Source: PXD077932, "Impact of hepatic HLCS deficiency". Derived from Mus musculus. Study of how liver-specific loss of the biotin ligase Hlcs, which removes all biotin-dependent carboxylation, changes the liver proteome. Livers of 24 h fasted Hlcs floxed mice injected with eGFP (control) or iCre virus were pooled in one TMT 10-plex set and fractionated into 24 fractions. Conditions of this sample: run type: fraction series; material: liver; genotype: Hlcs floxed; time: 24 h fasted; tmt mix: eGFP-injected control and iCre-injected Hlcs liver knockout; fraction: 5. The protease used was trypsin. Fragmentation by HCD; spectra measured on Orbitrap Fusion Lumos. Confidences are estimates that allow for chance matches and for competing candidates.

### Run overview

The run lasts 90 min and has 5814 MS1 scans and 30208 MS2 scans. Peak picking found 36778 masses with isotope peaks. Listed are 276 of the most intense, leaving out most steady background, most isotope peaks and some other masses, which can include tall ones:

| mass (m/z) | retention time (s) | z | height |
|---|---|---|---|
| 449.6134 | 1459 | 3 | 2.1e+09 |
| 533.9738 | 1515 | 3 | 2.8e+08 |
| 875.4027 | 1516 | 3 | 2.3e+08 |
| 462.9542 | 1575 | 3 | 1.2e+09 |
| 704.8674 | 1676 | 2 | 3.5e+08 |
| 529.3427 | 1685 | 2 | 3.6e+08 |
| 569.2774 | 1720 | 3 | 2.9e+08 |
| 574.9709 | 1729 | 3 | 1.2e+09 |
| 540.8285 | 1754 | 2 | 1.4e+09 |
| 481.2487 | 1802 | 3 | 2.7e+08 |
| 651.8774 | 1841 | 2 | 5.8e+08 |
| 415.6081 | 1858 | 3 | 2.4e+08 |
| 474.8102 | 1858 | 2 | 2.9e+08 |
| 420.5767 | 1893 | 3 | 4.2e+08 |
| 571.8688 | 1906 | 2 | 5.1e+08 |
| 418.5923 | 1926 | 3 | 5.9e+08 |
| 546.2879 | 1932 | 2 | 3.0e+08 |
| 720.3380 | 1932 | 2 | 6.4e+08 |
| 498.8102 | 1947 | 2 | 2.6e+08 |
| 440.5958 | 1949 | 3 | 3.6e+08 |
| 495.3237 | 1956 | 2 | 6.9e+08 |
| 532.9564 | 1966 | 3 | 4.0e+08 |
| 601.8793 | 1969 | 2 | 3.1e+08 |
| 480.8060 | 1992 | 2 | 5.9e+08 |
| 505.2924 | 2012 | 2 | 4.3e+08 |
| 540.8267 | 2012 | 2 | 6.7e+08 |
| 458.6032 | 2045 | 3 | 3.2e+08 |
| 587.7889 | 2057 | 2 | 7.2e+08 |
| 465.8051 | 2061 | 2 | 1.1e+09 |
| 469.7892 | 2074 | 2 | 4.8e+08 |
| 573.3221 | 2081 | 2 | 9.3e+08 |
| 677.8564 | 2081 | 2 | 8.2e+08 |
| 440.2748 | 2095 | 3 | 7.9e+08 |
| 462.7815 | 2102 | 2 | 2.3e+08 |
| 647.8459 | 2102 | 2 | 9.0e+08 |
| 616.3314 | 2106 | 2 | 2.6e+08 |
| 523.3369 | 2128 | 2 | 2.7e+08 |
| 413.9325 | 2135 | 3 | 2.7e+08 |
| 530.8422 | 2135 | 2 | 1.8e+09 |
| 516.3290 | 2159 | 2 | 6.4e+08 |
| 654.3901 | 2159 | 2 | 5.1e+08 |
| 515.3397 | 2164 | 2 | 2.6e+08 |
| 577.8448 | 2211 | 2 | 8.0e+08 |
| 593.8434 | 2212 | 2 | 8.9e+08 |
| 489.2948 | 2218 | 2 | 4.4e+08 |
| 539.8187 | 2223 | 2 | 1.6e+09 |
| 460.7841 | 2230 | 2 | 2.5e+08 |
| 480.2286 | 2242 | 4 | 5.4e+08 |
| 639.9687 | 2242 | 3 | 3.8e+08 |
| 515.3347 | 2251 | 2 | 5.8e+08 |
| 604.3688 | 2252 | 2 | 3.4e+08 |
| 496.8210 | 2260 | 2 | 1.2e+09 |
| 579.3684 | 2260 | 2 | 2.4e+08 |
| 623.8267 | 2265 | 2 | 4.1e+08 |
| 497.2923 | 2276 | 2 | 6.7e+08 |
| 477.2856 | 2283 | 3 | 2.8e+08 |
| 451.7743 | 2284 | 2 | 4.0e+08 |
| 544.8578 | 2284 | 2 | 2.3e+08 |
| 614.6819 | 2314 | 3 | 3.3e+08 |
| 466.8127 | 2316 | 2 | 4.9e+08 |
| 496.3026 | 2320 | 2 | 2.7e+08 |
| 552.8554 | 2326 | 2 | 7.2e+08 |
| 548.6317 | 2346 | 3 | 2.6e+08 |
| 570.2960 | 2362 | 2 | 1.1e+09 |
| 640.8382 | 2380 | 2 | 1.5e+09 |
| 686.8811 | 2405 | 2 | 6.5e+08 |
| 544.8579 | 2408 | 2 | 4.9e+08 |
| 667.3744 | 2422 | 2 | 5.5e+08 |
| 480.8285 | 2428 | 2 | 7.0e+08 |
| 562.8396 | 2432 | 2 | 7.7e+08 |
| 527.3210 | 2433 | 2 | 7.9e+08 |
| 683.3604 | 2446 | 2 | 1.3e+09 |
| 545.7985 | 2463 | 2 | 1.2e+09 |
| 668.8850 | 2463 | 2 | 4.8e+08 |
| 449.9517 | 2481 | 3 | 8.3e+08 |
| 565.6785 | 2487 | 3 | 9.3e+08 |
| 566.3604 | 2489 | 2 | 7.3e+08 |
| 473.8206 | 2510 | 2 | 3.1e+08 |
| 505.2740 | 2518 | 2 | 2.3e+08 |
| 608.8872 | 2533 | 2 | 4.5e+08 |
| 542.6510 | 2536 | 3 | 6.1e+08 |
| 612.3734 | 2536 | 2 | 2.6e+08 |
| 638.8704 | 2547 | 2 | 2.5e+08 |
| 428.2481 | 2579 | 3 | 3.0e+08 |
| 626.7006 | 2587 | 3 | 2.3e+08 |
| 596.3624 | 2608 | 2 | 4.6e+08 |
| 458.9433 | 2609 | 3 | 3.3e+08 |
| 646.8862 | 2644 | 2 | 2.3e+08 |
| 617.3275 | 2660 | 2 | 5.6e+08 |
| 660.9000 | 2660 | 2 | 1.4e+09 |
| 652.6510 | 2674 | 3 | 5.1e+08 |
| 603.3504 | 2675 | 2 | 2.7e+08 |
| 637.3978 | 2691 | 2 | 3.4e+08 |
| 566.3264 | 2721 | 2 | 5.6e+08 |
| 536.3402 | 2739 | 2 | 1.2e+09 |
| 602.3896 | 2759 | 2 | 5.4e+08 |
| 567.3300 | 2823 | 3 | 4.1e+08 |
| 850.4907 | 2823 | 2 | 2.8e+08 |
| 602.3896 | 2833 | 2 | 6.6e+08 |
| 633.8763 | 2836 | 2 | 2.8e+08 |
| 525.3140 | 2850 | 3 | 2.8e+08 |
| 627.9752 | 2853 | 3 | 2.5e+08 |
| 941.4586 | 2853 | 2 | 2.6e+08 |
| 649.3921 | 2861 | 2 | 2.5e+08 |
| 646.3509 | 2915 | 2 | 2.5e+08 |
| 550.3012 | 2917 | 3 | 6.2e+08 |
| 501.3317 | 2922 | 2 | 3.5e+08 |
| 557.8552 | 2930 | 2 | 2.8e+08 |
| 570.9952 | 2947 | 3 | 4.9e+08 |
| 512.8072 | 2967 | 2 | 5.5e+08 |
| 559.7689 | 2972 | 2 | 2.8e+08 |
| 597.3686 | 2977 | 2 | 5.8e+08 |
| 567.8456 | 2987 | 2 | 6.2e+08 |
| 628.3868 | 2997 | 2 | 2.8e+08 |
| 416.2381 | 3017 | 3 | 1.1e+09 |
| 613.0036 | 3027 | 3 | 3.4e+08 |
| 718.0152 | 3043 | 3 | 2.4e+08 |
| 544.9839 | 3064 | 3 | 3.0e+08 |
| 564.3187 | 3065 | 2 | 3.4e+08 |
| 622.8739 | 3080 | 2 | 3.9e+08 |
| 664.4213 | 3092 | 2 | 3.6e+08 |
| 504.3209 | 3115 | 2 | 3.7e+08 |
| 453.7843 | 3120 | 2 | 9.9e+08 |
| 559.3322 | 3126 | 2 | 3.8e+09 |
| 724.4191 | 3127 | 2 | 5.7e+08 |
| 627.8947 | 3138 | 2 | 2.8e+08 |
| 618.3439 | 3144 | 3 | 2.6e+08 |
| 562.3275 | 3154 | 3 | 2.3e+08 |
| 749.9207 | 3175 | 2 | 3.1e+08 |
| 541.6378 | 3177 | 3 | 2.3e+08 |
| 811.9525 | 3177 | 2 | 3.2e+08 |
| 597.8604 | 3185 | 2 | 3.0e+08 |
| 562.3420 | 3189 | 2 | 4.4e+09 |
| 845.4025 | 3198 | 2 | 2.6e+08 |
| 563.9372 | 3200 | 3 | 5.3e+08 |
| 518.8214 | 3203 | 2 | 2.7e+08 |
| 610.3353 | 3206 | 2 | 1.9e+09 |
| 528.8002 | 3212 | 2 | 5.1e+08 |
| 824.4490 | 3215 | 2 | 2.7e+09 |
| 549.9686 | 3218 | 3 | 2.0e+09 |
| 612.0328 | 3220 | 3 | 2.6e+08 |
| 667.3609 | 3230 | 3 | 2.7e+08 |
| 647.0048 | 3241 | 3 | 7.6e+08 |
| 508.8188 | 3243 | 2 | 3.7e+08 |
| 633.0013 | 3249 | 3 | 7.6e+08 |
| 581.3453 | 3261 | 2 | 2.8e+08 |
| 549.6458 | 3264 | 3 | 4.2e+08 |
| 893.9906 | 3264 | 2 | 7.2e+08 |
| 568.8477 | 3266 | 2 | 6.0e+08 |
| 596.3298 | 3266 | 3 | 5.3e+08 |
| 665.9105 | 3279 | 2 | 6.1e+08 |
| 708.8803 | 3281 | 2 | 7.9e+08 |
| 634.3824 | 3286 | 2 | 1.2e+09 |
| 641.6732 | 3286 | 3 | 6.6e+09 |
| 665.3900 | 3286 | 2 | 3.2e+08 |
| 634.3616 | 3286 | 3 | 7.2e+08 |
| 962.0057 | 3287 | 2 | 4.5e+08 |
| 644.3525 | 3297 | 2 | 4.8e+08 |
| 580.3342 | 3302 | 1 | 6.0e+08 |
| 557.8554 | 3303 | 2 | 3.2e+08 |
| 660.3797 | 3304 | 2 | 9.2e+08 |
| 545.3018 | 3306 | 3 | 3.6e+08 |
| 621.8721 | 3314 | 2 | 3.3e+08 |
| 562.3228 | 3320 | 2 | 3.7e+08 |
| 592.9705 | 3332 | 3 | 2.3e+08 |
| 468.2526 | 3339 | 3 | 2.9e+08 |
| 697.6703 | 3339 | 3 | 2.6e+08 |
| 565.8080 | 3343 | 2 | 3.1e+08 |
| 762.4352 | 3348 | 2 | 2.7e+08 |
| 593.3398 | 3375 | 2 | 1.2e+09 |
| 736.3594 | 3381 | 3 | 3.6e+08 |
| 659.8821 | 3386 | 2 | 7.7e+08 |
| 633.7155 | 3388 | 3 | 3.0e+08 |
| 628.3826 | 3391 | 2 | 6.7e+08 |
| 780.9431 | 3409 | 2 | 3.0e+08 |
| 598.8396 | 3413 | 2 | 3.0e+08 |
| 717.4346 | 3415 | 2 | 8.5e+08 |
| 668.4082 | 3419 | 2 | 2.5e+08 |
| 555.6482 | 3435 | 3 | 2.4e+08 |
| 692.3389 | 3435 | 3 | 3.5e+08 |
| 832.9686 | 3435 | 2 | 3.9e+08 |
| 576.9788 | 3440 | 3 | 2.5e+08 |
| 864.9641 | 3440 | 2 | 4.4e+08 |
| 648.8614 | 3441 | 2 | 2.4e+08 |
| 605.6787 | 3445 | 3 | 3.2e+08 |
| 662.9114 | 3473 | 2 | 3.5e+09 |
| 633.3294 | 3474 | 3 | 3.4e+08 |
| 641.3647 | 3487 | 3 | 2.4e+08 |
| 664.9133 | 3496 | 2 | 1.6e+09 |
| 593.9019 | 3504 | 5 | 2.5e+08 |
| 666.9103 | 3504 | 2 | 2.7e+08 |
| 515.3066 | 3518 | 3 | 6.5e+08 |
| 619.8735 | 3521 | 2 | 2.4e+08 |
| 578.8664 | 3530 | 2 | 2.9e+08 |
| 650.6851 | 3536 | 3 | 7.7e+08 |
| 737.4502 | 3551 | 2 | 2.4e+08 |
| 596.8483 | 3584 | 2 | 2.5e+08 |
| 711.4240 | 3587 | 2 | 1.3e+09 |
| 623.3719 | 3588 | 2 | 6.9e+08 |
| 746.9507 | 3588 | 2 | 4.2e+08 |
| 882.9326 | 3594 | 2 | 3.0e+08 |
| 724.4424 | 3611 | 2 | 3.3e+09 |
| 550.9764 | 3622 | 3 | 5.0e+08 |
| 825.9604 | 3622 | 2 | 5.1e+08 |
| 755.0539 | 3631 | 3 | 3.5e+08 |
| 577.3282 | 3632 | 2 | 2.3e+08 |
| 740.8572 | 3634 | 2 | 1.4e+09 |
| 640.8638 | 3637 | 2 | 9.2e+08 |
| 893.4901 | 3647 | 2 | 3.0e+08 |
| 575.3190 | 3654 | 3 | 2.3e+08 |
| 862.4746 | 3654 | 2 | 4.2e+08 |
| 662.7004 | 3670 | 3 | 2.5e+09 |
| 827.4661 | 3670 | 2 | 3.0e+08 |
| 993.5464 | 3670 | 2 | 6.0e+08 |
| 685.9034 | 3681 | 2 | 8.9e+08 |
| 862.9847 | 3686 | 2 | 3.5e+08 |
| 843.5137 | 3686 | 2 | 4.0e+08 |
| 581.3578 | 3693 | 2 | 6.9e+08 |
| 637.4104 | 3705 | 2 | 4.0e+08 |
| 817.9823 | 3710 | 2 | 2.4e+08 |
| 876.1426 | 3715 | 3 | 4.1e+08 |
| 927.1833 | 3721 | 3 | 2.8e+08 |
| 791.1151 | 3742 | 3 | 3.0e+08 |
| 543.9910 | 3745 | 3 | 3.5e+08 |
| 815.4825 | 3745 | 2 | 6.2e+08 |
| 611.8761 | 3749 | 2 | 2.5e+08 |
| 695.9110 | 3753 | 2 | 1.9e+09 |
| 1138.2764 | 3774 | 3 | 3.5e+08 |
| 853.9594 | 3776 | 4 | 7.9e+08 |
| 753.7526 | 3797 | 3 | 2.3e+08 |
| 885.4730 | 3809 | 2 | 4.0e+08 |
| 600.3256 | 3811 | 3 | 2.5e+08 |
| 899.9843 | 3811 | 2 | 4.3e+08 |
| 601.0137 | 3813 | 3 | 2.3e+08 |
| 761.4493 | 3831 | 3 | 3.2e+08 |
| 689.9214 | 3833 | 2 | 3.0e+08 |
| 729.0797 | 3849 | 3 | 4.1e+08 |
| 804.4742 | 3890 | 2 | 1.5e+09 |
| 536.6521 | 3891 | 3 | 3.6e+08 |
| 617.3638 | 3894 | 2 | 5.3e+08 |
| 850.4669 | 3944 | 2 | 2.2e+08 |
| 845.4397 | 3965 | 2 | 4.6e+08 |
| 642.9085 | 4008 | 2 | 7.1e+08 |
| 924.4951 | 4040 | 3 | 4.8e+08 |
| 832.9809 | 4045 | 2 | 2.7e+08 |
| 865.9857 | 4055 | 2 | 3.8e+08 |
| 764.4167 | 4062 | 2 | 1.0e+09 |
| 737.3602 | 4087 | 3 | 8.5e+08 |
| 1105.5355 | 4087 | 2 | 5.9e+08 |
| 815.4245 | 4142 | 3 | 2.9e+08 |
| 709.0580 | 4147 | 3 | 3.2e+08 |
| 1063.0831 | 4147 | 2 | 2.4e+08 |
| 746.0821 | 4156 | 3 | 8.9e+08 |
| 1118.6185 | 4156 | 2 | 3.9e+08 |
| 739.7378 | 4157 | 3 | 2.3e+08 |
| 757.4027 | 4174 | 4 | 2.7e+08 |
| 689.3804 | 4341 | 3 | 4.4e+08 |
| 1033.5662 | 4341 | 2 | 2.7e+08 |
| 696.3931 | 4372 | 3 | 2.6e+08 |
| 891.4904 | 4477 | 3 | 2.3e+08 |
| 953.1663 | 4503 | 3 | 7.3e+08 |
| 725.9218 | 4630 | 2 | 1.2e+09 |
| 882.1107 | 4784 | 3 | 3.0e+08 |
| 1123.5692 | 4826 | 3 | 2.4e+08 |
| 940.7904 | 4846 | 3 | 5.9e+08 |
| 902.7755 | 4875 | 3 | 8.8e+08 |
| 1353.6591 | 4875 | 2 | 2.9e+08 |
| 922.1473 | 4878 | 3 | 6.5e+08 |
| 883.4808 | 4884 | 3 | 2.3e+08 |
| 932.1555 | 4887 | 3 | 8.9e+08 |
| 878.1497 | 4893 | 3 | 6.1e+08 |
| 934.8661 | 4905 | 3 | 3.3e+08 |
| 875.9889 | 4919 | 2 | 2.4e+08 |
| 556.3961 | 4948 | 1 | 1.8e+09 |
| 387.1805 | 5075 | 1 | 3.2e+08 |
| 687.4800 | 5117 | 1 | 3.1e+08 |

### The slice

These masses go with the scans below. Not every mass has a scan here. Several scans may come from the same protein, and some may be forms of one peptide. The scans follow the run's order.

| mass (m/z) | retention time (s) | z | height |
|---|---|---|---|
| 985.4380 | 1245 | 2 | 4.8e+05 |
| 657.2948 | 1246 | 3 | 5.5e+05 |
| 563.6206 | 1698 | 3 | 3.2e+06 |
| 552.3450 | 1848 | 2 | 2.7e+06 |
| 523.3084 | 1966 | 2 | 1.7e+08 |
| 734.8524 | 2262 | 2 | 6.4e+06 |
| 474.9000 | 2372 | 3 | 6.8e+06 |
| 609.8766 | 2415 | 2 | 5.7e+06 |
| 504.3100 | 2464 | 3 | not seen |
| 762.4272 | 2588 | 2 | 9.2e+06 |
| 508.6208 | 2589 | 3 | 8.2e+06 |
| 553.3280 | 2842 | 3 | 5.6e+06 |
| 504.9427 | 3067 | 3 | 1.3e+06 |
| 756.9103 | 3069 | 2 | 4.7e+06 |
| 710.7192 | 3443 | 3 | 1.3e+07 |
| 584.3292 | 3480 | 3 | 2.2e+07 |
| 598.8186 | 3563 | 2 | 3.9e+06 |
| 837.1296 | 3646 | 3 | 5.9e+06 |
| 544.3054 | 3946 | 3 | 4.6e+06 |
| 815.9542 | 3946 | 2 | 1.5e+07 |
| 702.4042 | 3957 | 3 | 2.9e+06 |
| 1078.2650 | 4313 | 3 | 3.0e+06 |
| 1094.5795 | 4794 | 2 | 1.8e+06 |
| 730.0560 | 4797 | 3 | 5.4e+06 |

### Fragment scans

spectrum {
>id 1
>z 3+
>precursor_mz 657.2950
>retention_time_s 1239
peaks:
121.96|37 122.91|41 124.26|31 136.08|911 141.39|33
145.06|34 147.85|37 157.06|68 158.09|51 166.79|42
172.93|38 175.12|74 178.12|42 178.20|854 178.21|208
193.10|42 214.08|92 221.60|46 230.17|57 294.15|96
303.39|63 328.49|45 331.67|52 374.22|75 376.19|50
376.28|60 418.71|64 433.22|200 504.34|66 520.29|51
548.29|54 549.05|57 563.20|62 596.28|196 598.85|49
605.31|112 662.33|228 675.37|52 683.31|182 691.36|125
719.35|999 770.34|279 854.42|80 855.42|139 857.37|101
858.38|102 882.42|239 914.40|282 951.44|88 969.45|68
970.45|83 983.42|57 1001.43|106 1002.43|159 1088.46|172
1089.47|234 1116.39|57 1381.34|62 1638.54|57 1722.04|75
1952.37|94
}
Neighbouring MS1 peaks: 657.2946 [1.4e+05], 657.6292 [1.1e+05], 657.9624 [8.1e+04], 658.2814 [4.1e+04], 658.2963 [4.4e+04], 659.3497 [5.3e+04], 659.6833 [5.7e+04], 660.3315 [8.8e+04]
Best hit: [TMT6plex]-GSSSGGGYSSGSSSYGSGGR
Certainty: secure
Peak identities:
175.12	y1
376.19	y4
433.22	y5
596.28	y6
683.31	y7
770.34	y8
857.37	y9
914.40	y10
1001.43	y11
1088.46	y12
374.22	b2
548.29	b4
605.31	b5
662.33	b6
719.35	b7
882.42	b8
969.45	b9
158.09	y1-NH3
983.42	y11-H2O
951.44	b9-H2O
520.29	a4
691.36	a7
854.42	a8
145.06	internal SG
136.08	imm. Y
230.17	tag ion
858.38	y9 M+1
970.45	b9 M+1

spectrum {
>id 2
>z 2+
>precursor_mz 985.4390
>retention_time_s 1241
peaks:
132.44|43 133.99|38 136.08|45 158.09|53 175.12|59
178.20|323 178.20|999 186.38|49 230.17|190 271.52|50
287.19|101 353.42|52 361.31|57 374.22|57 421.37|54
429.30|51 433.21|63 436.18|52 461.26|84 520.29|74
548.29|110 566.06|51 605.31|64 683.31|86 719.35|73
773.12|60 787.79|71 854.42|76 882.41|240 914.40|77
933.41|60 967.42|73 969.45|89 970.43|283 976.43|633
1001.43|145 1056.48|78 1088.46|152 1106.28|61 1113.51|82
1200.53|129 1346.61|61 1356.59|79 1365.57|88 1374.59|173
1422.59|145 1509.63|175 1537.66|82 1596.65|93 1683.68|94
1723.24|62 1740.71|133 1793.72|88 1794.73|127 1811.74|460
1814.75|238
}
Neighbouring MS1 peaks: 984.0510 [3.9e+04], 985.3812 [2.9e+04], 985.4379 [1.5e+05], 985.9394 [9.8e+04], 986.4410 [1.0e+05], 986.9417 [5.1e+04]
The same neutral mass as scan 1, at another charge and at about the same time. Recurring here: that scan's b8, b9, y1, y5, y7, y10, y11 and y12.
Best hit: [TMT6plex]-GSSSGGGYSSGSSSYGSGGR
Certainty: secure
Peak identities:
175.12	y1
433.21	y5
683.31	y7
914.40	y10
1001.43	y11
1088.46	y12
1365.57	y15
1422.59	y16
1509.63	y17
1596.65	y18
1683.68	y19
287.19	b1
374.22	b2
461.26	b3
548.29	b4
605.31	b5
719.35	b7
882.41	b8
969.45	b9
1056.48	b10
1113.51	b11
1200.53	b12
1374.59	b14
1537.66	b15
158.09	y1-NH3
1356.59	b14-H2O
520.29	a4
854.42	a8
976.43	precursor-H2O²⁺
136.08	imm. Y
230.17	tag ion

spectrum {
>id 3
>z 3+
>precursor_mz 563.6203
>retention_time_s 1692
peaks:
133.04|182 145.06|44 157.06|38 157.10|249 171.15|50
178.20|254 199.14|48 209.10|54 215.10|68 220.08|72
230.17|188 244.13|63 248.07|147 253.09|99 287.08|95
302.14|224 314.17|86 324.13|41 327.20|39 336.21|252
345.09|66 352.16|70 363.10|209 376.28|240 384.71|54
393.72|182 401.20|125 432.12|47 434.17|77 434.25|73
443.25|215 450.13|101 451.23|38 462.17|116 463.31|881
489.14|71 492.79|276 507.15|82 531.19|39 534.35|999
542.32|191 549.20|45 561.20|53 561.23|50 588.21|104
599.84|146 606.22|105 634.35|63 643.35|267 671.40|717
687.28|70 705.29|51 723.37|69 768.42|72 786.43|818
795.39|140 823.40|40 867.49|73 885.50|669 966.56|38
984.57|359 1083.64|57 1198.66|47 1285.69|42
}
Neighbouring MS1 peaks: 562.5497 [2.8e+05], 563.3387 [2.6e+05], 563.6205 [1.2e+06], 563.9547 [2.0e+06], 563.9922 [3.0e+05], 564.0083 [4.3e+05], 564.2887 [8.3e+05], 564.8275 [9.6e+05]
Best hit: VGSC[Carbamidomethyl]SDVVVDHASK[TMT6plex]
Certainty: secure
Peak identities:
376.28	y1
463.31	y2
534.35	y3
671.40	y4
336.21	y4²⁺
786.43	y5
393.72	y5²⁺
885.50	y6
443.25	y6²⁺
984.57	y7
492.79	y7²⁺
1083.64	y8
542.32	y8²⁺
1198.66	y9
599.84	y9²⁺
1285.69	y10
643.35	y10²⁺
723.37	y11²⁺
795.39	y13²⁺
157.10	b2
244.13	b3
606.22	b6
705.29	b7
327.20	y4-H2O²⁺
768.42	y5-H2O
384.71	y5-H2O²⁺
867.49	y6-H2O
434.25	y6-H2O²⁺
966.56	y7-H2O
634.35	y10-H2O²⁺
588.21	b6-H2O
687.28	b7-H2O
145.06	internal GS
171.15	internal VV-CO
199.14	internal VV
209.10	internal HA
215.10	internal DV
220.08	internal SC[Carbamidomethyl]-CO
248.07	internal SC[Carbamidomethyl]
253.09	internal DH
302.14	internal SDV
314.17	internal DVV
324.13	internal DHA
345.09	internal C[Carbamidomethyl]SD-H2O
352.16	internal VDH
363.10	internal C[Carbamidomethyl]SD
401.20	internal SDVV
450.13	internal SC[Carbamidomethyl]SD
451.23	internal VVDH
462.17	internal C[Carbamidomethyl]SDV
133.04	imm. C(cam)
230.17	tag ion

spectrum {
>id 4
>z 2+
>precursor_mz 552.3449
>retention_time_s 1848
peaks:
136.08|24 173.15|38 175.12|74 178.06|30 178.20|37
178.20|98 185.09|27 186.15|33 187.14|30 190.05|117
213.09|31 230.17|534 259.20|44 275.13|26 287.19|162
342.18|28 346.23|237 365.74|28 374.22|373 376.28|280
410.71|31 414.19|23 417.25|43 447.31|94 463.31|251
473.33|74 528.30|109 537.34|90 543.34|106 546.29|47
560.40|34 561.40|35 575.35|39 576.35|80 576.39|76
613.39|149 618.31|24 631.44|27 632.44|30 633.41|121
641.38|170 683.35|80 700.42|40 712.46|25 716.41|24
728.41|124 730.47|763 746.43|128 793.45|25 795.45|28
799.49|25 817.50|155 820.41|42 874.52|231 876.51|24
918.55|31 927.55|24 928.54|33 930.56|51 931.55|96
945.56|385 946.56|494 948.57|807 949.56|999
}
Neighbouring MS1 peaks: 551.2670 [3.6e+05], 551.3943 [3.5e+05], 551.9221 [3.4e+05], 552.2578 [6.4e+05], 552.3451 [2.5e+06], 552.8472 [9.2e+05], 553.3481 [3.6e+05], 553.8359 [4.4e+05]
Best hit: [TMT6plex]-GSPGLSK[TMT6plex]
Certainty: secure
Peak identities:
376.28	y1
463.31	y2
576.39	y3
633.41	y4
730.47	y5
365.74	y5²⁺
817.50	y6
287.19	b1
374.22	b2
528.30	b4
641.38	b5
728.41	b6
712.46	y5-H2O
799.49	y6-H2O
259.20	a1
346.23	a2
613.39	a5
700.42	a6
543.34	precursor-H2O²⁺
230.17	tag ion

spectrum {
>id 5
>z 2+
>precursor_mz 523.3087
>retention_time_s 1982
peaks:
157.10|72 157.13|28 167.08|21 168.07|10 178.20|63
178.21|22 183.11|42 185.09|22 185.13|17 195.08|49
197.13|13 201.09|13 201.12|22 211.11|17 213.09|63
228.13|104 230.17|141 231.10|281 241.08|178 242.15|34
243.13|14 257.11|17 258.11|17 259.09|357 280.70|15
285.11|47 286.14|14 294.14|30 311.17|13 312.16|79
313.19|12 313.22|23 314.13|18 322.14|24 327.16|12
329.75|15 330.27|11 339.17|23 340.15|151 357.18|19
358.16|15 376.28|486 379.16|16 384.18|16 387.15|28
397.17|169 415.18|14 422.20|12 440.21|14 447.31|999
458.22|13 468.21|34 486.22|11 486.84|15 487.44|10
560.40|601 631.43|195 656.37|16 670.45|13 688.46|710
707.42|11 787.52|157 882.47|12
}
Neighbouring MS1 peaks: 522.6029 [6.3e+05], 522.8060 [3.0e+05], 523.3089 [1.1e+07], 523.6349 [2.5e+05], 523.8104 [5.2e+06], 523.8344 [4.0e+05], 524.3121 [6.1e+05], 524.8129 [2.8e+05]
Best hit: unknown

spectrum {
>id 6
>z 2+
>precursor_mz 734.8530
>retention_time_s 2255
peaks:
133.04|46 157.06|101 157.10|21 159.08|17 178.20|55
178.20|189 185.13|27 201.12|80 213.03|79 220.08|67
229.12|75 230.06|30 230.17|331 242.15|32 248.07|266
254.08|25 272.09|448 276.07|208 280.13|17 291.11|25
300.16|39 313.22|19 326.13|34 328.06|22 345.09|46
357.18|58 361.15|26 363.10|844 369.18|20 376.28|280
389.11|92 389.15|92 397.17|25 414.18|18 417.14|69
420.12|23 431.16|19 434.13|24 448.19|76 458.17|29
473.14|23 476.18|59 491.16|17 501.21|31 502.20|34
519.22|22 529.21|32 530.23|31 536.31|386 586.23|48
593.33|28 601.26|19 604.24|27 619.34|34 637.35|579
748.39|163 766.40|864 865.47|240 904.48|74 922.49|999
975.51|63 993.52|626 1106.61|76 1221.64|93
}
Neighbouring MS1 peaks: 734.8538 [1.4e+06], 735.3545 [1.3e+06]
Best hit: SC[Carbamidomethyl]DLAGVETC[Carbamidomethyl]K[TMT6plex]
Certainty: secure
Peak identities:
376.28	y1
536.31	y2
637.35	y3
766.40	y4
865.47	y5
922.49	y6
993.52	y7
1106.61	y8
1221.64	y9
248.07	b2
363.10	b3
476.18	b4
604.24	b6
619.34	y3-H2O
748.39	y4-H2O
904.48	y6-H2O
975.51	y7-H2O
230.06	b2-H2O
345.09	b3-H2O
458.17	b4-H2O
529.21	b5-H2O
586.23	b6-H2O
220.08	a2
448.19	a4
157.10	internal GV
185.13	internal LA
201.12	internal DL-CO
229.12	internal DL
242.15	internal LAG
276.07	internal C[Carbamidomethyl]D
300.16	internal DLA
357.18	internal DLAG
389.15	internal C[Carbamidomethyl]DL
133.04	imm. C(cam)
230.17	tag ion

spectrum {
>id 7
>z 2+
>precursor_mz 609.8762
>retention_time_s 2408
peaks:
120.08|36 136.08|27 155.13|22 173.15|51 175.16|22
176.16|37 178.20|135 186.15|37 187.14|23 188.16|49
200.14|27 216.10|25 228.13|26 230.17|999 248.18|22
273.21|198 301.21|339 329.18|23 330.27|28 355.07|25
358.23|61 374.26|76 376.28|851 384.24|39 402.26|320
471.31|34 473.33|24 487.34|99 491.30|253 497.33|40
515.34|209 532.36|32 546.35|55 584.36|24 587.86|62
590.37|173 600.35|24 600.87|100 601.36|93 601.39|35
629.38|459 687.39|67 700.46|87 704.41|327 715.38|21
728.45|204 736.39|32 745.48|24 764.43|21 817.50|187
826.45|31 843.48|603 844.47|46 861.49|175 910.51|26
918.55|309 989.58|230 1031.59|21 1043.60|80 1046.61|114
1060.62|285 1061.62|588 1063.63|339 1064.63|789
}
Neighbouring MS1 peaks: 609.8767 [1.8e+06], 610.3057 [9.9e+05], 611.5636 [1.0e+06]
Best hit: [TMT6plex]-ATLNVDK[TMT6plex]
Certainty: secure
Peak identities:
376.28	y1
491.30	y2
590.37	y3
704.41	y4
817.50	y5
918.55	y6
301.21	b1
402.26	b2
515.34	b3
629.38	b4
728.45	b5
843.48	b6
687.39	y4-NH3
384.24	b2-H2O
497.33	b3-H2O
826.45	b6-NH3
273.21	a1
374.26	a2
487.34	a3
601.39	a4
700.46	a5
600.87	precursor-H2O²⁺
601.36	precursor-NH3²⁺
200.14	internal LN-CO
228.13	internal LN
329.18	internal TLN
230.17	tag ion

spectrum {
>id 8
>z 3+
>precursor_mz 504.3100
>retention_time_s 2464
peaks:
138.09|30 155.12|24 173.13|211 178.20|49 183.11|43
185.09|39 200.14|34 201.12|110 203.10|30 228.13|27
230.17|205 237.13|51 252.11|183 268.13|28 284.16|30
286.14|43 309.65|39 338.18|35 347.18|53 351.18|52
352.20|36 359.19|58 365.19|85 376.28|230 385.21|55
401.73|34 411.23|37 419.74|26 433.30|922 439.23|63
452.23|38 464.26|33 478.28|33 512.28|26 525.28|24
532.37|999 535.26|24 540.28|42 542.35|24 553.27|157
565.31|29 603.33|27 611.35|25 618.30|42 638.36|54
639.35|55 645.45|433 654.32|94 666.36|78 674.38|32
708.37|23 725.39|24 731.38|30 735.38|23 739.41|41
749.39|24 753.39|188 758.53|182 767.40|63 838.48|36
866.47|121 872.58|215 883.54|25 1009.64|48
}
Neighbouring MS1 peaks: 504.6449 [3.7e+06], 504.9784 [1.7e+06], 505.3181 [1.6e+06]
Best hit: VTTTVHNIIVGK[TMT6plex]
Certainty: secure
Peak identities:
376.28	y1
433.30	y2
532.37	y3
645.45	y4
758.53	y5
872.58	y6
1009.64	y7
201.12	b2
639.35	b6
753.39	b7
866.47	b8
183.11	b2-H2O
284.16	b3-H2O
385.21	b4-H2O
735.38	b7-H2O
173.13	a2
611.35	a6
725.39	a7
838.48	a8
185.09	internal TT-H2O
200.14	internal NI-CO
203.10	internal TT
228.13	internal NI
237.13	internal VH
252.11	internal HN
338.18	internal TVH
351.18	internal VHN
365.19	internal HNI
439.23	internal TTVH
452.23	internal TVHN
464.26	internal VHNI
478.28	internal HNII
230.17	tag ion

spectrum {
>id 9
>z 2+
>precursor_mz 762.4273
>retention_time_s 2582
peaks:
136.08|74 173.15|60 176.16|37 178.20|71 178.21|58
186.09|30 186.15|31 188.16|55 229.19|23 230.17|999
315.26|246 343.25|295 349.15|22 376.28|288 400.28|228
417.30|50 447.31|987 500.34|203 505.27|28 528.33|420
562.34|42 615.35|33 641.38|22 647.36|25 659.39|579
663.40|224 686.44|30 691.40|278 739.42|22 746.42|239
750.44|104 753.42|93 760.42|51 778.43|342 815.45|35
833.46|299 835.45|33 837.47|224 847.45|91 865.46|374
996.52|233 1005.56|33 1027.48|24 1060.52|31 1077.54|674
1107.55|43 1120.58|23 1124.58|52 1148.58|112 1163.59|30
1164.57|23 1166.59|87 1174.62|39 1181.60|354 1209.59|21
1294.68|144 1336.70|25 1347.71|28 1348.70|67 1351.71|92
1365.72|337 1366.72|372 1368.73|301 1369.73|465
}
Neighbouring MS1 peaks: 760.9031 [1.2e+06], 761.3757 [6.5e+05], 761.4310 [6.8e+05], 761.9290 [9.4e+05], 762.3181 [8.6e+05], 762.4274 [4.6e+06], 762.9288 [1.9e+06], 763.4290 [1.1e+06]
Best hit: [TMT6plex]-LGQYSSPDAK[TMT6plex]
Certainty: secure
Peak identities:
376.28	y1
447.31	y2
562.34	y3
659.39	y4
746.42	y5
833.46	y6
996.52	y7
1124.58	y8
1181.60	y9
343.25	b1
400.28	b2
528.33	b3
691.40	b4
778.43	b5
865.46	b6
1077.54	b8
1148.58	b9
641.38	y4-H2O
815.45	y6-H2O
1107.55	y8-NH3
1163.59	y9-H2O
1164.57	y9-NH3
760.42	b5-H2O
847.45	b6-H2O
1060.52	b8-NH3
315.26	a1
500.34	a3
663.40	a4
750.44	a5
837.47	a6
1120.58	a9
753.42	precursor-H2O²⁺
186.09	internal GQ
349.15	internal GQY
136.08	imm. Y
230.17	tag ion

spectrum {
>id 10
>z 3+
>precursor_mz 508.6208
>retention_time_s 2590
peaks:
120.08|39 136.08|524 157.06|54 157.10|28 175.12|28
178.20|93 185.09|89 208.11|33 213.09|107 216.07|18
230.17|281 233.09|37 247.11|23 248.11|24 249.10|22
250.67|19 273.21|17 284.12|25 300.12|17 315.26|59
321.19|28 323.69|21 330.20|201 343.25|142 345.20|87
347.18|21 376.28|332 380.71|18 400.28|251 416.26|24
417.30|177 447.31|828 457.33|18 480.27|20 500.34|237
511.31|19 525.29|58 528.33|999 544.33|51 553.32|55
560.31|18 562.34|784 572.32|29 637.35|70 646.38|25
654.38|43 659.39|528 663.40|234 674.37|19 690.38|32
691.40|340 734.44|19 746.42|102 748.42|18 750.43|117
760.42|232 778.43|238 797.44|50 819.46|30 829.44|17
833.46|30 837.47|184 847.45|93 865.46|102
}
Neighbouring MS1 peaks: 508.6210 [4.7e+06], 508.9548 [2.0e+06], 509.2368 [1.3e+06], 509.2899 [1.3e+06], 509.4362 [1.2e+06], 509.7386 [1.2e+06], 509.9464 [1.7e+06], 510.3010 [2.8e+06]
The same neutral mass as scan 9, in a different charge state and at about the same time. Shared peaks include scan 9's b5, b6, y1, y2, y3, y4, y5 and y6.
Best hit: [TMT6plex]-LGQYSSPDAK[TMT6plex]
Certainty: secure
Peak identities:
376.28	y1
447.31	y2
562.34	y3
659.39	y4
330.20	y4²⁺
746.42	y5
833.46	y6
343.25	b1
400.28	b2
528.33	b3
691.40	b4
778.43	b5
865.46	b6
544.33	y3-H2O
321.19	y4-H2O²⁺
511.31	b3-NH3
674.37	b4-NH3
760.42	b5-H2O
847.45	b6-H2O
315.26	a1
500.34	a3
663.40	a4
750.43	a5
837.47	a6
157.10	internal SP-CO
185.09	internal SP
213.09	internal PD
284.12	internal PDA
300.12	internal SPD
136.08	imm. Y
230.17	tag ion

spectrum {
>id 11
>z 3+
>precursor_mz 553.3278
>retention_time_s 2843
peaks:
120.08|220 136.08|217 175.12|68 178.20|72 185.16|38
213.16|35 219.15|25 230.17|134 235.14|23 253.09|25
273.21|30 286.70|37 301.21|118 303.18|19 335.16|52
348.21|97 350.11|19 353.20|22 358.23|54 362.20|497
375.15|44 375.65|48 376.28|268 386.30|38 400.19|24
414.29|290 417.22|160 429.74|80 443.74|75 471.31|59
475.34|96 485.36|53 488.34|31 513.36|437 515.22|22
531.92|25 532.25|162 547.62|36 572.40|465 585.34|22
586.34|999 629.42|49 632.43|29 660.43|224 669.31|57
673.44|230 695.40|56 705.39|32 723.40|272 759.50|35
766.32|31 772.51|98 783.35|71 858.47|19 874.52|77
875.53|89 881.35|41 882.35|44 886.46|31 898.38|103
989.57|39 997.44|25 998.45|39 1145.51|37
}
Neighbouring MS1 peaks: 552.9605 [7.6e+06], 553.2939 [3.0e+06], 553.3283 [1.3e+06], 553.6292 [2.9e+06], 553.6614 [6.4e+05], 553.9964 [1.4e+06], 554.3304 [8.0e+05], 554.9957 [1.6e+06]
Best hit: [TMT6plex]-GAIDHYVTPVK[TMT6plex]
Certainty: secure
Peak identities:
376.28	y1
475.34	y2
572.40	y3
286.70	y3²⁺
673.44	y4
772.51	y5
358.23	b2
471.31	b3
586.34	b4
723.40	b5
362.20	b5²⁺
886.46	b6
443.74	b6²⁺
705.39	b5-H2O
353.20	b5-H2O²⁺
695.40	a5
858.47	a6
253.09	internal DH
136.08	imm. Y
230.17	tag ion
Likely also present: [TMT6plex]-ALVFVDNHDNQR (3+, m/z 552.96): y1 175.12, y2 303.18, b2 414.29, y3 417.22, b3 513.36, y4 532.25, b4 660.43, y5 669.31, b5 759.50, y6 783.35, b6 874.52, y7 898.38, y8 997.44

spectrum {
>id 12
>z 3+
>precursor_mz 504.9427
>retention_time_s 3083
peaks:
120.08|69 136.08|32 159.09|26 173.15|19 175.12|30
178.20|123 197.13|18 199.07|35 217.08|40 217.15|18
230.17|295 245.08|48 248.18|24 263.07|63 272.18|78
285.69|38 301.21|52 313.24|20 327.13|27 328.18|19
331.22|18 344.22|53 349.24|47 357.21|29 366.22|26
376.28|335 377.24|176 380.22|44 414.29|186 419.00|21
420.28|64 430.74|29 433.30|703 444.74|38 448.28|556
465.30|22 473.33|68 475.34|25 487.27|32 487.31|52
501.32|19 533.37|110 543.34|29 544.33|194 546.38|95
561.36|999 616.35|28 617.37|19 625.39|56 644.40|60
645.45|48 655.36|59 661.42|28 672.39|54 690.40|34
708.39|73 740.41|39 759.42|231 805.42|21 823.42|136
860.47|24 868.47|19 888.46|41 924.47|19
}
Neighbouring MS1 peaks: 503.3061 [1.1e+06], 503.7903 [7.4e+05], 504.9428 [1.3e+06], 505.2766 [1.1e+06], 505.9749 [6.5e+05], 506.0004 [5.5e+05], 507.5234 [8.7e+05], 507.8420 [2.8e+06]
Best hit: [TMT6plex]-FALM[Oxidation]DEQGK[TMT6plex]
Certainty: secure
Peak identities:
376.28	y1
433.30	y2
217.15	y2²⁺
690.40	y4
805.42	y5
377.24	b1
448.28	b2
561.36	b3
708.39	b4
823.42	b5
544.33	y3-NH3
672.39	y4-H2O
888.46	y6-CH4SO
543.34	b3-H2O
644.40	b4-CH4SO
759.42	b5-CH4SO
349.24	a1
420.28	a2
533.37	a3
217.08	internal DE-CO
245.08	internal DE
263.07	internal M[Oxidation]D
120.08	imm. F
230.17	tag ion

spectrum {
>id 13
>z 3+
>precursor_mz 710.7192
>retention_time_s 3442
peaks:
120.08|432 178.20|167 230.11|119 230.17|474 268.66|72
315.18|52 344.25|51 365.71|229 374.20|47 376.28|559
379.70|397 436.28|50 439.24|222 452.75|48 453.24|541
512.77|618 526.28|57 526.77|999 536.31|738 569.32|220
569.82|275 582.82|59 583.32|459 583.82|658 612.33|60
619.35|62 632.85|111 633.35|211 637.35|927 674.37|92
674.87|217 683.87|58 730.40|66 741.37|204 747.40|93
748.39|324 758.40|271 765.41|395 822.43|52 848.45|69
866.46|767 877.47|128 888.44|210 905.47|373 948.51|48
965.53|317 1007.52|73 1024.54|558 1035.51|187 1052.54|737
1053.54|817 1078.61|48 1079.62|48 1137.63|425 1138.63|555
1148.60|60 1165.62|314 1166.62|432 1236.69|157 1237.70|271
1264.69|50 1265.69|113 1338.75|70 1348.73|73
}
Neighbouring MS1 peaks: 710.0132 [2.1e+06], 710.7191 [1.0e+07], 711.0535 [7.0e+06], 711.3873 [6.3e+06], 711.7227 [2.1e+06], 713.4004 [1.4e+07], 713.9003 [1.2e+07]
Best hit: [TMT6plex]-RENEFFIVTQTC[Carbamidomethyl]K[TMT6plex]
Certainty: secure
Peak identities:
376.28	y1
536.31	y2
268.66	y2²⁺
637.35	y3
765.41	y4
866.46	y5
965.53	y6
1078.61	y7
315.18	b3²⁺
758.40	b4
379.70	b4²⁺
905.47	b5
453.24	b5²⁺
1052.54	b6
526.77	b6²⁺
1165.62	b7
583.32	b7²⁺
1264.69	b8
632.85	b8²⁺
747.40	b10²⁺
619.35	y3-H2O
748.39	y4-NH3
374.20	y4-H2O²⁺
848.45	y5-H2O
948.51	y6-NH3
612.33	b3-NH3
741.37	b4-NH3
888.44	b5-NH3
1035.51	b6-NH3
1148.60	b7-NH3
674.37	b9-H2O²⁺
730.40	a4
877.47	a5
1024.54	a6
1137.63	a7
1236.69	a8
230.11	internal TQ
120.08	imm. F
230.17	tag ion
583.82	b7²⁺ M+1
1053.54	b6 M+1
1079.62	y7 M+1
1138.63	a7 M+1
1166.62	b7 M+1

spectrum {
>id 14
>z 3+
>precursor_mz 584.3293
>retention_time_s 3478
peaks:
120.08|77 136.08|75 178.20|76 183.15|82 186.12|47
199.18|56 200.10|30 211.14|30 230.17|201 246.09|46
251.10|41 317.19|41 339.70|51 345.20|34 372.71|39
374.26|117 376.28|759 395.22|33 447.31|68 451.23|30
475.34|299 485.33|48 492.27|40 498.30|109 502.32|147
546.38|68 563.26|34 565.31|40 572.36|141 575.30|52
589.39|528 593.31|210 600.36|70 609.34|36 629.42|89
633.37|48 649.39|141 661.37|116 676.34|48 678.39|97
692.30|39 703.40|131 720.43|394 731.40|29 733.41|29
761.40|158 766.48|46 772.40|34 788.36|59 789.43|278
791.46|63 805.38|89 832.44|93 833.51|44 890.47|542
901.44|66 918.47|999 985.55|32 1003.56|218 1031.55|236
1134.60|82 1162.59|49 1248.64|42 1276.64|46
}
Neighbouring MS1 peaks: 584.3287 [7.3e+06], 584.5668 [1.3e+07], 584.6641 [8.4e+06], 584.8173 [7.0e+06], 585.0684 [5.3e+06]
Best hit: LLRDYQELMNVK[TMT6plex]
Certainty: secure
Peak identities:
376.28	y1
475.34	y2
589.39	y3
720.43	y4
833.51	y5
498.30	b4
661.37	b5
789.43	b6
395.22	b6²⁺
918.47	b7
1031.55	b8
1162.59	b9
1276.64	b10
572.36	y3-NH3
703.40	y4-NH3
676.34	y9-NH3²⁺
772.40	b6-NH3
901.44	b7-NH3
451.23	b7-NH3²⁺
199.18	a2
633.37	a5
890.47	a7
1003.56	a8
1134.60	a9
1248.64	a10
246.09	internal MN
563.26	internal RDYQ
136.08	imm. Y
230.17	tag ion

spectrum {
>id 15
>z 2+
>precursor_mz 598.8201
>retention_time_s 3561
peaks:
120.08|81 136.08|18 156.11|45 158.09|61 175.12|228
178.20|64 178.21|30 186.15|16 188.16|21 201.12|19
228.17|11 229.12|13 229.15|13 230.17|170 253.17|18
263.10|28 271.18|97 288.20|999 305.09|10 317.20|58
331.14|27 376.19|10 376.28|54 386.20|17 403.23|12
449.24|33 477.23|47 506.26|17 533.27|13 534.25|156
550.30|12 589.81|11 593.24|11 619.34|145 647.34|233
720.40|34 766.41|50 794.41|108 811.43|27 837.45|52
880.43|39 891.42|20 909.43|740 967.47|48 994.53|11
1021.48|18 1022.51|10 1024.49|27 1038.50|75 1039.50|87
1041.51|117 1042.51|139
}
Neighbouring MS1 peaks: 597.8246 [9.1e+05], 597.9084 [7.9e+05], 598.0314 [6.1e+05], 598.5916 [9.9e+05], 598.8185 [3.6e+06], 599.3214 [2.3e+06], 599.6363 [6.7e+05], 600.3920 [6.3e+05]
Best hit: [TMT6plex]-SC[Carbamidomethyl]GLFDLR
Certainty: secure
Peak identities:
175.12	y1
288.20	y2
403.23	y3
550.30	y4
720.40	y6
880.43	y7
317.20	b1
477.23	b2
534.25	b3
647.34	b4
794.41	b5
909.43	b6
1022.51	b7
158.09	y1-NH3
271.18	y2-NH3
386.20	y3-NH3
533.27	y4-NH3
891.42	b6-H2O
449.24	a2
506.26	a3
619.34	a4
766.41	a5
994.53	a7
589.81	precursor-H2O²⁺
201.12	internal DL-CO
229.12	internal DL
263.10	internal FD
331.14	internal C[Carbamidomethyl]GL
376.19	internal LFD
120.08	imm. F
230.17	tag ion

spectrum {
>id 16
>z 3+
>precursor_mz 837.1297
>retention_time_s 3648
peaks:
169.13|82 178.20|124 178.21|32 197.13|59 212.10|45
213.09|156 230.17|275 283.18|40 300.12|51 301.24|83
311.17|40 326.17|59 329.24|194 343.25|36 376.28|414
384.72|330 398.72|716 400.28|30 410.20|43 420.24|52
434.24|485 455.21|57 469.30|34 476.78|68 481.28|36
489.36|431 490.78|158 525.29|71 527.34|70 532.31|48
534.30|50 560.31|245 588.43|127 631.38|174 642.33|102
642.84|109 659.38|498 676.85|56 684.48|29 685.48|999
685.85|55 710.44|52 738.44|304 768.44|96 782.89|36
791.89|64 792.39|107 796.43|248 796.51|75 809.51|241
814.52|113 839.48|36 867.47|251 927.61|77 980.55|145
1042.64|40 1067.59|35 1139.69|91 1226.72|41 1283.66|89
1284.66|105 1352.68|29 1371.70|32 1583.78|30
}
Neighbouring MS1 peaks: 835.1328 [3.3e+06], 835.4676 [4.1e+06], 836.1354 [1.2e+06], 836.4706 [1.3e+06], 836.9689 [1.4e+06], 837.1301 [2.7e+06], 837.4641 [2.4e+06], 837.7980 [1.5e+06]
Best hit: [TMT6plex]-IGC[Carbamidomethyl]VHAISTDSPDLEPVLK[TMT6plex]
Certainty: secure
Peak identities:
376.28	y1
489.36	y2
588.43	y3
685.48	y4
814.52	y5
927.61	y6
1042.64	y7
1139.69	y8
1226.72	y9
343.25	b1
400.28	b2
560.31	b3
659.38	b4
796.43	b5
398.72	b5²⁺
867.47	b6
434.24	b6²⁺
980.55	b7
490.78	b7²⁺
1067.59	b8
534.30	b8²⁺
1283.66	b10
642.33	b10²⁺
685.85	b11²⁺
791.89	b13²⁺
796.51	y5-H2O
525.29	b8-H2O²⁺
1352.68	b11-H2O
676.85	b11-H2O²⁺
782.89	b13-H2O²⁺
532.31	a3
631.38	a4
768.44	a5
839.48	a6
169.13	internal PV-CO
197.13	internal PV
213.09	internal PD
300.12	internal DSP
326.17	internal PDL
455.21	internal PDLE
230.17	tag ion
642.84	b10²⁺ M+1
792.39	b13²⁺ M+1
1284.66	b10 M+1

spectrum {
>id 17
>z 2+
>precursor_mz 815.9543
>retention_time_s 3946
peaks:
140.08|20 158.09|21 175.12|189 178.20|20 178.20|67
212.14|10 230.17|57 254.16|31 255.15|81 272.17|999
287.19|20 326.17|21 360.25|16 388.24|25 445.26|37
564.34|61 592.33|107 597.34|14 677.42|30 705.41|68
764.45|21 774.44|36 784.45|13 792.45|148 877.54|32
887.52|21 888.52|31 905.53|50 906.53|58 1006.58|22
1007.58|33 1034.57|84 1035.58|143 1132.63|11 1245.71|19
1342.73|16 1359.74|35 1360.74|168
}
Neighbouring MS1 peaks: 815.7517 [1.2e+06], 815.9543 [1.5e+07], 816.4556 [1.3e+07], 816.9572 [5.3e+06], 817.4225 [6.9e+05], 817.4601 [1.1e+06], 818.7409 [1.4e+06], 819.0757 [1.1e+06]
Best hit: [TMT6plex]-GTGFLSIEPLDPR
Certainty: secure
Peak identities:
175.12	y1
272.17	y2
597.34	y5
287.19	b1
388.24	b2
445.26	b3
592.33	b4
705.41	b5
792.45	b6
905.53	b7
1034.57	b8
1359.74	b11
158.09	y1-NH3
254.16	y2-H2O
255.15	y2-NH3
774.44	b6-H2O
887.52	b7-H2O
360.25	a2
564.34	a4
677.42	a5
764.45	a6
877.54	a7
1006.58	a8
326.17	internal PLD
230.17	tag ion

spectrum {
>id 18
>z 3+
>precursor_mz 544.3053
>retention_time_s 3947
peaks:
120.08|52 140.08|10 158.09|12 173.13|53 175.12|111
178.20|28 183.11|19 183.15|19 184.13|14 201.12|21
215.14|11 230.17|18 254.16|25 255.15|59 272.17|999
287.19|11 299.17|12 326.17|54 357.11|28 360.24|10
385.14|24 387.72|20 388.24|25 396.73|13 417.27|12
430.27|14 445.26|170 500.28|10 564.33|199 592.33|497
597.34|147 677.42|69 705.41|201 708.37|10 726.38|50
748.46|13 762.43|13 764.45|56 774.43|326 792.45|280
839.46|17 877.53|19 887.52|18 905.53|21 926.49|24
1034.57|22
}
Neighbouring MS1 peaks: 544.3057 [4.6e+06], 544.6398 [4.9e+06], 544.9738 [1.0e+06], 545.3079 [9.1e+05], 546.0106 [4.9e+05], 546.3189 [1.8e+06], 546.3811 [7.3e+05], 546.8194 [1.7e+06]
The same neutral mass as scan 17, in a different charge state and at about the same time. Recurring here: scan 17's b4, b5, b6, b7, b8, y1, y2 and y5.
Best hit: [TMT6plex]-GTGFLSIEPLDPR
Certainty: secure
Peak identities:
175.12	y1
272.17	y2
500.28	y4
597.34	y5
299.17	y5²⁺
726.38	y6
839.46	y7
926.49	y8
287.19	b1
388.24	b2
445.26	b3
592.33	b4
705.41	b5
792.45	b6
905.53	b7
1034.57	b8
158.09	y1-NH3
254.16	y2-H2O
255.15	y2-NH3
708.37	y6-H2O
774.43	b6-H2O
887.52	b7-H2O
360.24	a2
417.27	a3
564.33	a4
677.42	a5
764.45	a6
877.53	a7
173.13	internal LS-CO
183.11	internal LS-H2O
201.12	internal LS
326.17	internal PLD
120.08	imm. F
230.17	tag ion

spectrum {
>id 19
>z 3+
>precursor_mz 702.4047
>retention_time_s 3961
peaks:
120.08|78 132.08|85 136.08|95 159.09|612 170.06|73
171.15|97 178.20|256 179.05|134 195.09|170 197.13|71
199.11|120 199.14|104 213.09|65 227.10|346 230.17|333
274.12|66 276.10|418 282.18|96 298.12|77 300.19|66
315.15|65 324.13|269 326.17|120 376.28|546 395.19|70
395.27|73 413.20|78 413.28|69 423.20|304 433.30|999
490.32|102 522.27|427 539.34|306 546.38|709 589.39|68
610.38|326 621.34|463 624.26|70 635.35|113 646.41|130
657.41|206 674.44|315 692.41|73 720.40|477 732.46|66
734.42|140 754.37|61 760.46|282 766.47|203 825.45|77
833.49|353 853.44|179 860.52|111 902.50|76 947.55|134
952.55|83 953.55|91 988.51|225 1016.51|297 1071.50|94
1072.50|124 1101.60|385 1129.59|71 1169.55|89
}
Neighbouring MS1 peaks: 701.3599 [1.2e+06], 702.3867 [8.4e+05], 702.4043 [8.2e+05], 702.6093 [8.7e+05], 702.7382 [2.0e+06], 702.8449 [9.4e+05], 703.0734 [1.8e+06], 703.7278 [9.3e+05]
Best hit: GHEVVVVIPEVSWQLGK[TMT6plex]
Certainty: secure
Peak identities:
376.28	y1
433.30	y2
546.38	y3
674.44	y4
860.52	y5
947.55	y6
195.09	b2
324.13	b3
423.20	b4
522.27	b5
621.34	b6
720.40	b7
833.49	b8
657.41	y4-NH3
734.42	y11-NH3²⁺
692.41	a7
171.15	internal VV-CO
199.11	internal PE-CO
199.14	internal VV
227.10	internal PE
274.12	internal SW
315.15	internal WQ
326.17	internal PEV
413.20	internal PEVS
159.09	imm. W
230.17	tag ion

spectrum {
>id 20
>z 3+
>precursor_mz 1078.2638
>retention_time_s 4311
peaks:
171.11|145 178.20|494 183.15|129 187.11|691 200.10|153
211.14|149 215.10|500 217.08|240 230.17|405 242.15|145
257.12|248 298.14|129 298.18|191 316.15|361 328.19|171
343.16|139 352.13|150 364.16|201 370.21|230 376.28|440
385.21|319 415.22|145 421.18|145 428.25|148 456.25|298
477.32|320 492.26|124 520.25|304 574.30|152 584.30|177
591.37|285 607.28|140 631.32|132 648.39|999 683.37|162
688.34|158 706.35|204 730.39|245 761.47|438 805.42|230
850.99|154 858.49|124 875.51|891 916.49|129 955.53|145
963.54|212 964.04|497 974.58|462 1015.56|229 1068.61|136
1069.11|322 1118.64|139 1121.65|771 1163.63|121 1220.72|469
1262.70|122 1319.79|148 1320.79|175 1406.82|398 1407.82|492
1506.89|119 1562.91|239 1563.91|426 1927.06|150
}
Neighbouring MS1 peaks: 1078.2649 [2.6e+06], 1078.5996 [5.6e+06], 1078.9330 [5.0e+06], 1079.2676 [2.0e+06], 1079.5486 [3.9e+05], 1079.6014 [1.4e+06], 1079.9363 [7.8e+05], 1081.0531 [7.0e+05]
Best hit: not identified

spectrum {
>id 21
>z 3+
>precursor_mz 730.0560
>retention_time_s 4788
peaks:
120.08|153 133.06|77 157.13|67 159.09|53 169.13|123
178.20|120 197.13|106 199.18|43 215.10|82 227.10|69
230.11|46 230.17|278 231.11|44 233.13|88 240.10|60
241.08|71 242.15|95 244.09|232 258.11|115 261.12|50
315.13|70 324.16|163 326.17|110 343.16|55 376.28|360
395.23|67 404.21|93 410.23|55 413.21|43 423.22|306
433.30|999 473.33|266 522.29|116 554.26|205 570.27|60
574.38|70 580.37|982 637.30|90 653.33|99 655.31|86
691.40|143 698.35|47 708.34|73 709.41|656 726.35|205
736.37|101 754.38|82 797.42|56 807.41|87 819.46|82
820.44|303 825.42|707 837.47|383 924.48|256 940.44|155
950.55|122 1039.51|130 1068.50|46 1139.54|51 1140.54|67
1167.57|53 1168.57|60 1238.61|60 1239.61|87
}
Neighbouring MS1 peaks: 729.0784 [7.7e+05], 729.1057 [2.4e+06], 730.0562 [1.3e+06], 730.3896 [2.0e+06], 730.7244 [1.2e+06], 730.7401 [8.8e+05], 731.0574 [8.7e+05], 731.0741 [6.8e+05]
Best hit: VPPEVMTAVDQALQEFGK[TMT6plex]
Certainty: secure
Peak identities:
376.28	y1
433.30	y2
580.37	y3
709.41	y4
837.47	y5
950.55	y6
197.13	b2
423.22	b4
522.29	b5
653.33	b6
754.38	b7
825.42	b8
924.48	b9
1039.51	b10
1167.57	b11
1238.61	b12
691.40	y4-H2O
819.46	y5-H2O
820.44	y5-NH3
410.23	y5-H2O²⁺
736.37	b7-H2O
807.41	b8-H2O
169.13	a2
395.23	a4
797.42	a8
215.10	internal VD
227.10	internal PE
230.11	internal QE-CO
240.10	internal QE-H2O
242.15	internal LQ
244.09	internal DQ
258.11	internal QE
315.13	internal DQA
324.16	internal PPE
326.17	internal PEV
343.16	internal VDQ
554.26	internal PPEVM
655.31	internal PPEVMT
120.08	imm. F
230.17	tag ion
1168.57	b11 M+1
1239.61	b12 M+1

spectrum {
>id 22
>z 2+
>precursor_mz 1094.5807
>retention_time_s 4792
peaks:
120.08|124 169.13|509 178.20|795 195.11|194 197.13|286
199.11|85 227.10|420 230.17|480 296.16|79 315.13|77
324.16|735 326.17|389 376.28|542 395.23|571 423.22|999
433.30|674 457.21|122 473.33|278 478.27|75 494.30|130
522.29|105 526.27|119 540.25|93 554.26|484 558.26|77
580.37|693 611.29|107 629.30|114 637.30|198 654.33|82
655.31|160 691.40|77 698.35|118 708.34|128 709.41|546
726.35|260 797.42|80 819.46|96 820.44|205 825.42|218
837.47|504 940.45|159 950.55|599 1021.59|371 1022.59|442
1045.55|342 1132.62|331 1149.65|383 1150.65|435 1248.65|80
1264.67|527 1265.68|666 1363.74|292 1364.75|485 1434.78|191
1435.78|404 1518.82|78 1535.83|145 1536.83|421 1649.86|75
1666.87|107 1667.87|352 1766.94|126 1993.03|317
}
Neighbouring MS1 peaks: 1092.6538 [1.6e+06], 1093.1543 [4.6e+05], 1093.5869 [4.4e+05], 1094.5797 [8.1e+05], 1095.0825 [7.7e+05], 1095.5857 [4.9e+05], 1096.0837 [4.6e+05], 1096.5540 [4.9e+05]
Same neutral mass as scan 21, at another charge and at about the same time. Shared peaks include scan 21's b5, b8, y1, y2, y3, y4, y5 and y6.
Best hit: VPPEVMTAVDQALQEFGK[TMT6plex]
Certainty: secure
Peak identities:
376.28	y1
433.30	y2
580.37	y3
709.41	y4
837.47	y5
950.55	y6
1021.59	y7
1149.65	y8
1264.67	y9
1363.74	y10
1434.78	y11
1535.83	y12
1666.87	y13
197.13	b2
423.22	b4
522.29	b5
825.42	b8
691.40	y4-H2O
819.46	y5-H2O
820.44	y5-NH3
1132.62	y8-NH3
169.13	a2
395.23	a4
494.30	a5
797.42	a8
195.11	internal PP
199.11	internal PE-CO
227.10	internal PE
315.13	internal DQA
324.16	internal PPE
326.17	internal PEV
457.21	internal PEVM
554.26	internal PPEVM
558.26	internal PEVMT
629.30	internal PEVMTA
655.31	internal PPEVMT
120.08	imm. F
230.17	tag ion
1022.59	y7 M+1
1150.65	y8 M+1
1265.68	y9 M+1
1364.75	y10 M+1

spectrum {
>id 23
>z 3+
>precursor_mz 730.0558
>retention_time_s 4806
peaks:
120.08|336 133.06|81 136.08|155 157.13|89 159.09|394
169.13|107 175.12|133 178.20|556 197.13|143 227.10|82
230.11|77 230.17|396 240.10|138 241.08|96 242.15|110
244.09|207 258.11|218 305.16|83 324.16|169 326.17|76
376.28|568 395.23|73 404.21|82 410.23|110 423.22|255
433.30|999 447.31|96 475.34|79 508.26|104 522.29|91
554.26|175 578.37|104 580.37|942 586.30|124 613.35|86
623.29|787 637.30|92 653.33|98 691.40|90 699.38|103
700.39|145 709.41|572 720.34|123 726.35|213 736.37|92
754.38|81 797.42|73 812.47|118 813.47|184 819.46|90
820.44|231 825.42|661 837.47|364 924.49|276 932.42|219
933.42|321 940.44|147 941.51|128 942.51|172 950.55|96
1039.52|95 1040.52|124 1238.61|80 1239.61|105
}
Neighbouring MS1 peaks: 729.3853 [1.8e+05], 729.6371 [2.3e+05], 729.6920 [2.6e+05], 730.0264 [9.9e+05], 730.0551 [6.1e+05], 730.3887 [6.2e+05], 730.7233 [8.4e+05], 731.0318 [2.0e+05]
The same precursor as scan 21 and at about the same time. Recurring here: scan 21's b10, b12, y1, y2, y3, y4, y5 and y6.
Best hit: VPPEVMTAVDQALQEFGK[TMT6plex]
Certainty: secure
Peak identities:
376.28	y1
433.30	y2
580.37	y3
709.41	y4
837.47	y5
950.55	y6
197.13	b2
423.22	b4
522.29	b5
653.33	b6
754.38	b7
825.42	b8
924.49	b9
1039.52	b10
1238.61	b12
691.40	y4-H2O
819.46	y5-H2O
820.44	y5-NH3
410.23	y5-H2O²⁺
736.37	b7-H2O
169.13	a2
395.23	a4
797.42	a8
227.10	internal PE
230.11	internal QE-CO
240.10	internal QE-H2O
242.15	internal LQ
244.09	internal DQ
258.11	internal QE
324.16	internal PPE
326.17	internal PEV
554.26	internal PPEVM
120.08	imm. F
230.17	tag ion
1040.52	b10 M+1
1239.61	b12 M+1

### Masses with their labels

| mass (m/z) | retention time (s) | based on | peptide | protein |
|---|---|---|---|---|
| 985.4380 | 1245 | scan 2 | [TMT6plex]-GSSSGGGYSSGSSSYGSGGR | KRT2 of Homo sapiens (or a close relative), a contaminant |
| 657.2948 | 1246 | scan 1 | [TMT6plex]-GSSSGGGYSSGSSSYGSGGR | KRT2 of Homo sapiens (or a close relative), a contaminant |
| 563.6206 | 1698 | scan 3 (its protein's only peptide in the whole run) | VGSC[Carbamidomethyl]SDVVVDHASK[TMT6plex] | B4galnt1 (rests on one peptide) |
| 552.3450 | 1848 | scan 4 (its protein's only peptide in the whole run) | [TMT6plex]-GSPGLSK[TMT6plex] | Fyb1 (rests on one peptide) |
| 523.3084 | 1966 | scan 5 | unknown | - |
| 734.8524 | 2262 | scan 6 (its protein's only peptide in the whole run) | SC[Carbamidomethyl]DLAGVETC[Carbamidomethyl]K[TMT6plex] | Lcmt1 (rests on one peptide) |
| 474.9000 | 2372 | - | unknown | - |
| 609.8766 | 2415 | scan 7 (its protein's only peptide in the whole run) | [TMT6plex]-ATLNVDK[TMT6plex] | Snap47 (rests on one peptide) |
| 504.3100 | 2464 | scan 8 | VTTTVHNIIVGK[TMT6plex] | Osbp |
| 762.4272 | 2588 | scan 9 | [TMT6plex]-LGQYSSPDAK[TMT6plex] | C4a (or a close relative) |
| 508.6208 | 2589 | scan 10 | [TMT6plex]-LGQYSSPDAK[TMT6plex] | C4a (or a close relative) |
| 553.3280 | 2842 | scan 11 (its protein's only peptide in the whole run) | [TMT6plex]-GAIDHYVTPVK[TMT6plex] | Mrpl16 (rests on one peptide) |
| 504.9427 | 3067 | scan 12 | [TMT6plex]-FALM[Oxidation]DEQGK[TMT6plex] | C4a (or a close relative) |
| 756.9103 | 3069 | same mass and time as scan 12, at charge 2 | [TMT6plex]-FALM[Oxidation]DEQGK[TMT6plex] | C4a (or a close relative) |
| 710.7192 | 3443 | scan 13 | [TMT6plex]-RENEFFIVTQTC[Carbamidomethyl]K[TMT6plex] | Kng1 |
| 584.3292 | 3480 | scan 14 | LLRDYQELMNVK[TMT6plex] | KRT2 of Homo sapiens (or a close relative), a contaminant |
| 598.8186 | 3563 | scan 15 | [TMT6plex]-SC[Carbamidomethyl]GLFDLR | C4a (or a close relative) |
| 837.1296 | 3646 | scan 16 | [TMT6plex]-IGC[Carbamidomethyl]VHAISTDSPDLEPVLK[TMT6plex] | Kng1 |
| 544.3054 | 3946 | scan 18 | [TMT6plex]-GTGFLSIEPLDPR | C4a (or a close relative) |
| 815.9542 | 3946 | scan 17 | [TMT6plex]-GTGFLSIEPLDPR | C4a (or a close relative) |
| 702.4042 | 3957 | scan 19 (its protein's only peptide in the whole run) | GHEVVVVIPEVSWQLGK[TMT6plex] | Ugt1a9 (rests on one peptide) |
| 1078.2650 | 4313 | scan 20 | unknown | - |
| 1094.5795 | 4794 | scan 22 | VPPEVMTAVDQALQEFGK[TMT6plex] | Decr2 |
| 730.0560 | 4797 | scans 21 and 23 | VPPEVMTAVDQALQEFGK[TMT6plex] | Decr2 |

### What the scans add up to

- Scans 1, 2 and 14: 2 peptides of Keratin, type II cytoskeletal 2 epidermal (KRT2, P35908, Homo sapiens), a common contaminant. These scans cover residues 459-470 and 525-544 of its 639 residues.
- Scans 9, 10, 12, 15, 17 and 18: 4 peptides of Complement C4-A (C4a, A0AAQ4VMX2). These scans cover residues 94-101, 282-290, 466-478 and 689-698 of its 1734 residues. Each could also come from a close relative.
- Scans 13 and 16: 2 peptides of Kininogen-1 (Kng1, O08677). These scans cover residues 114-126 and 142-160 of its 661 residues.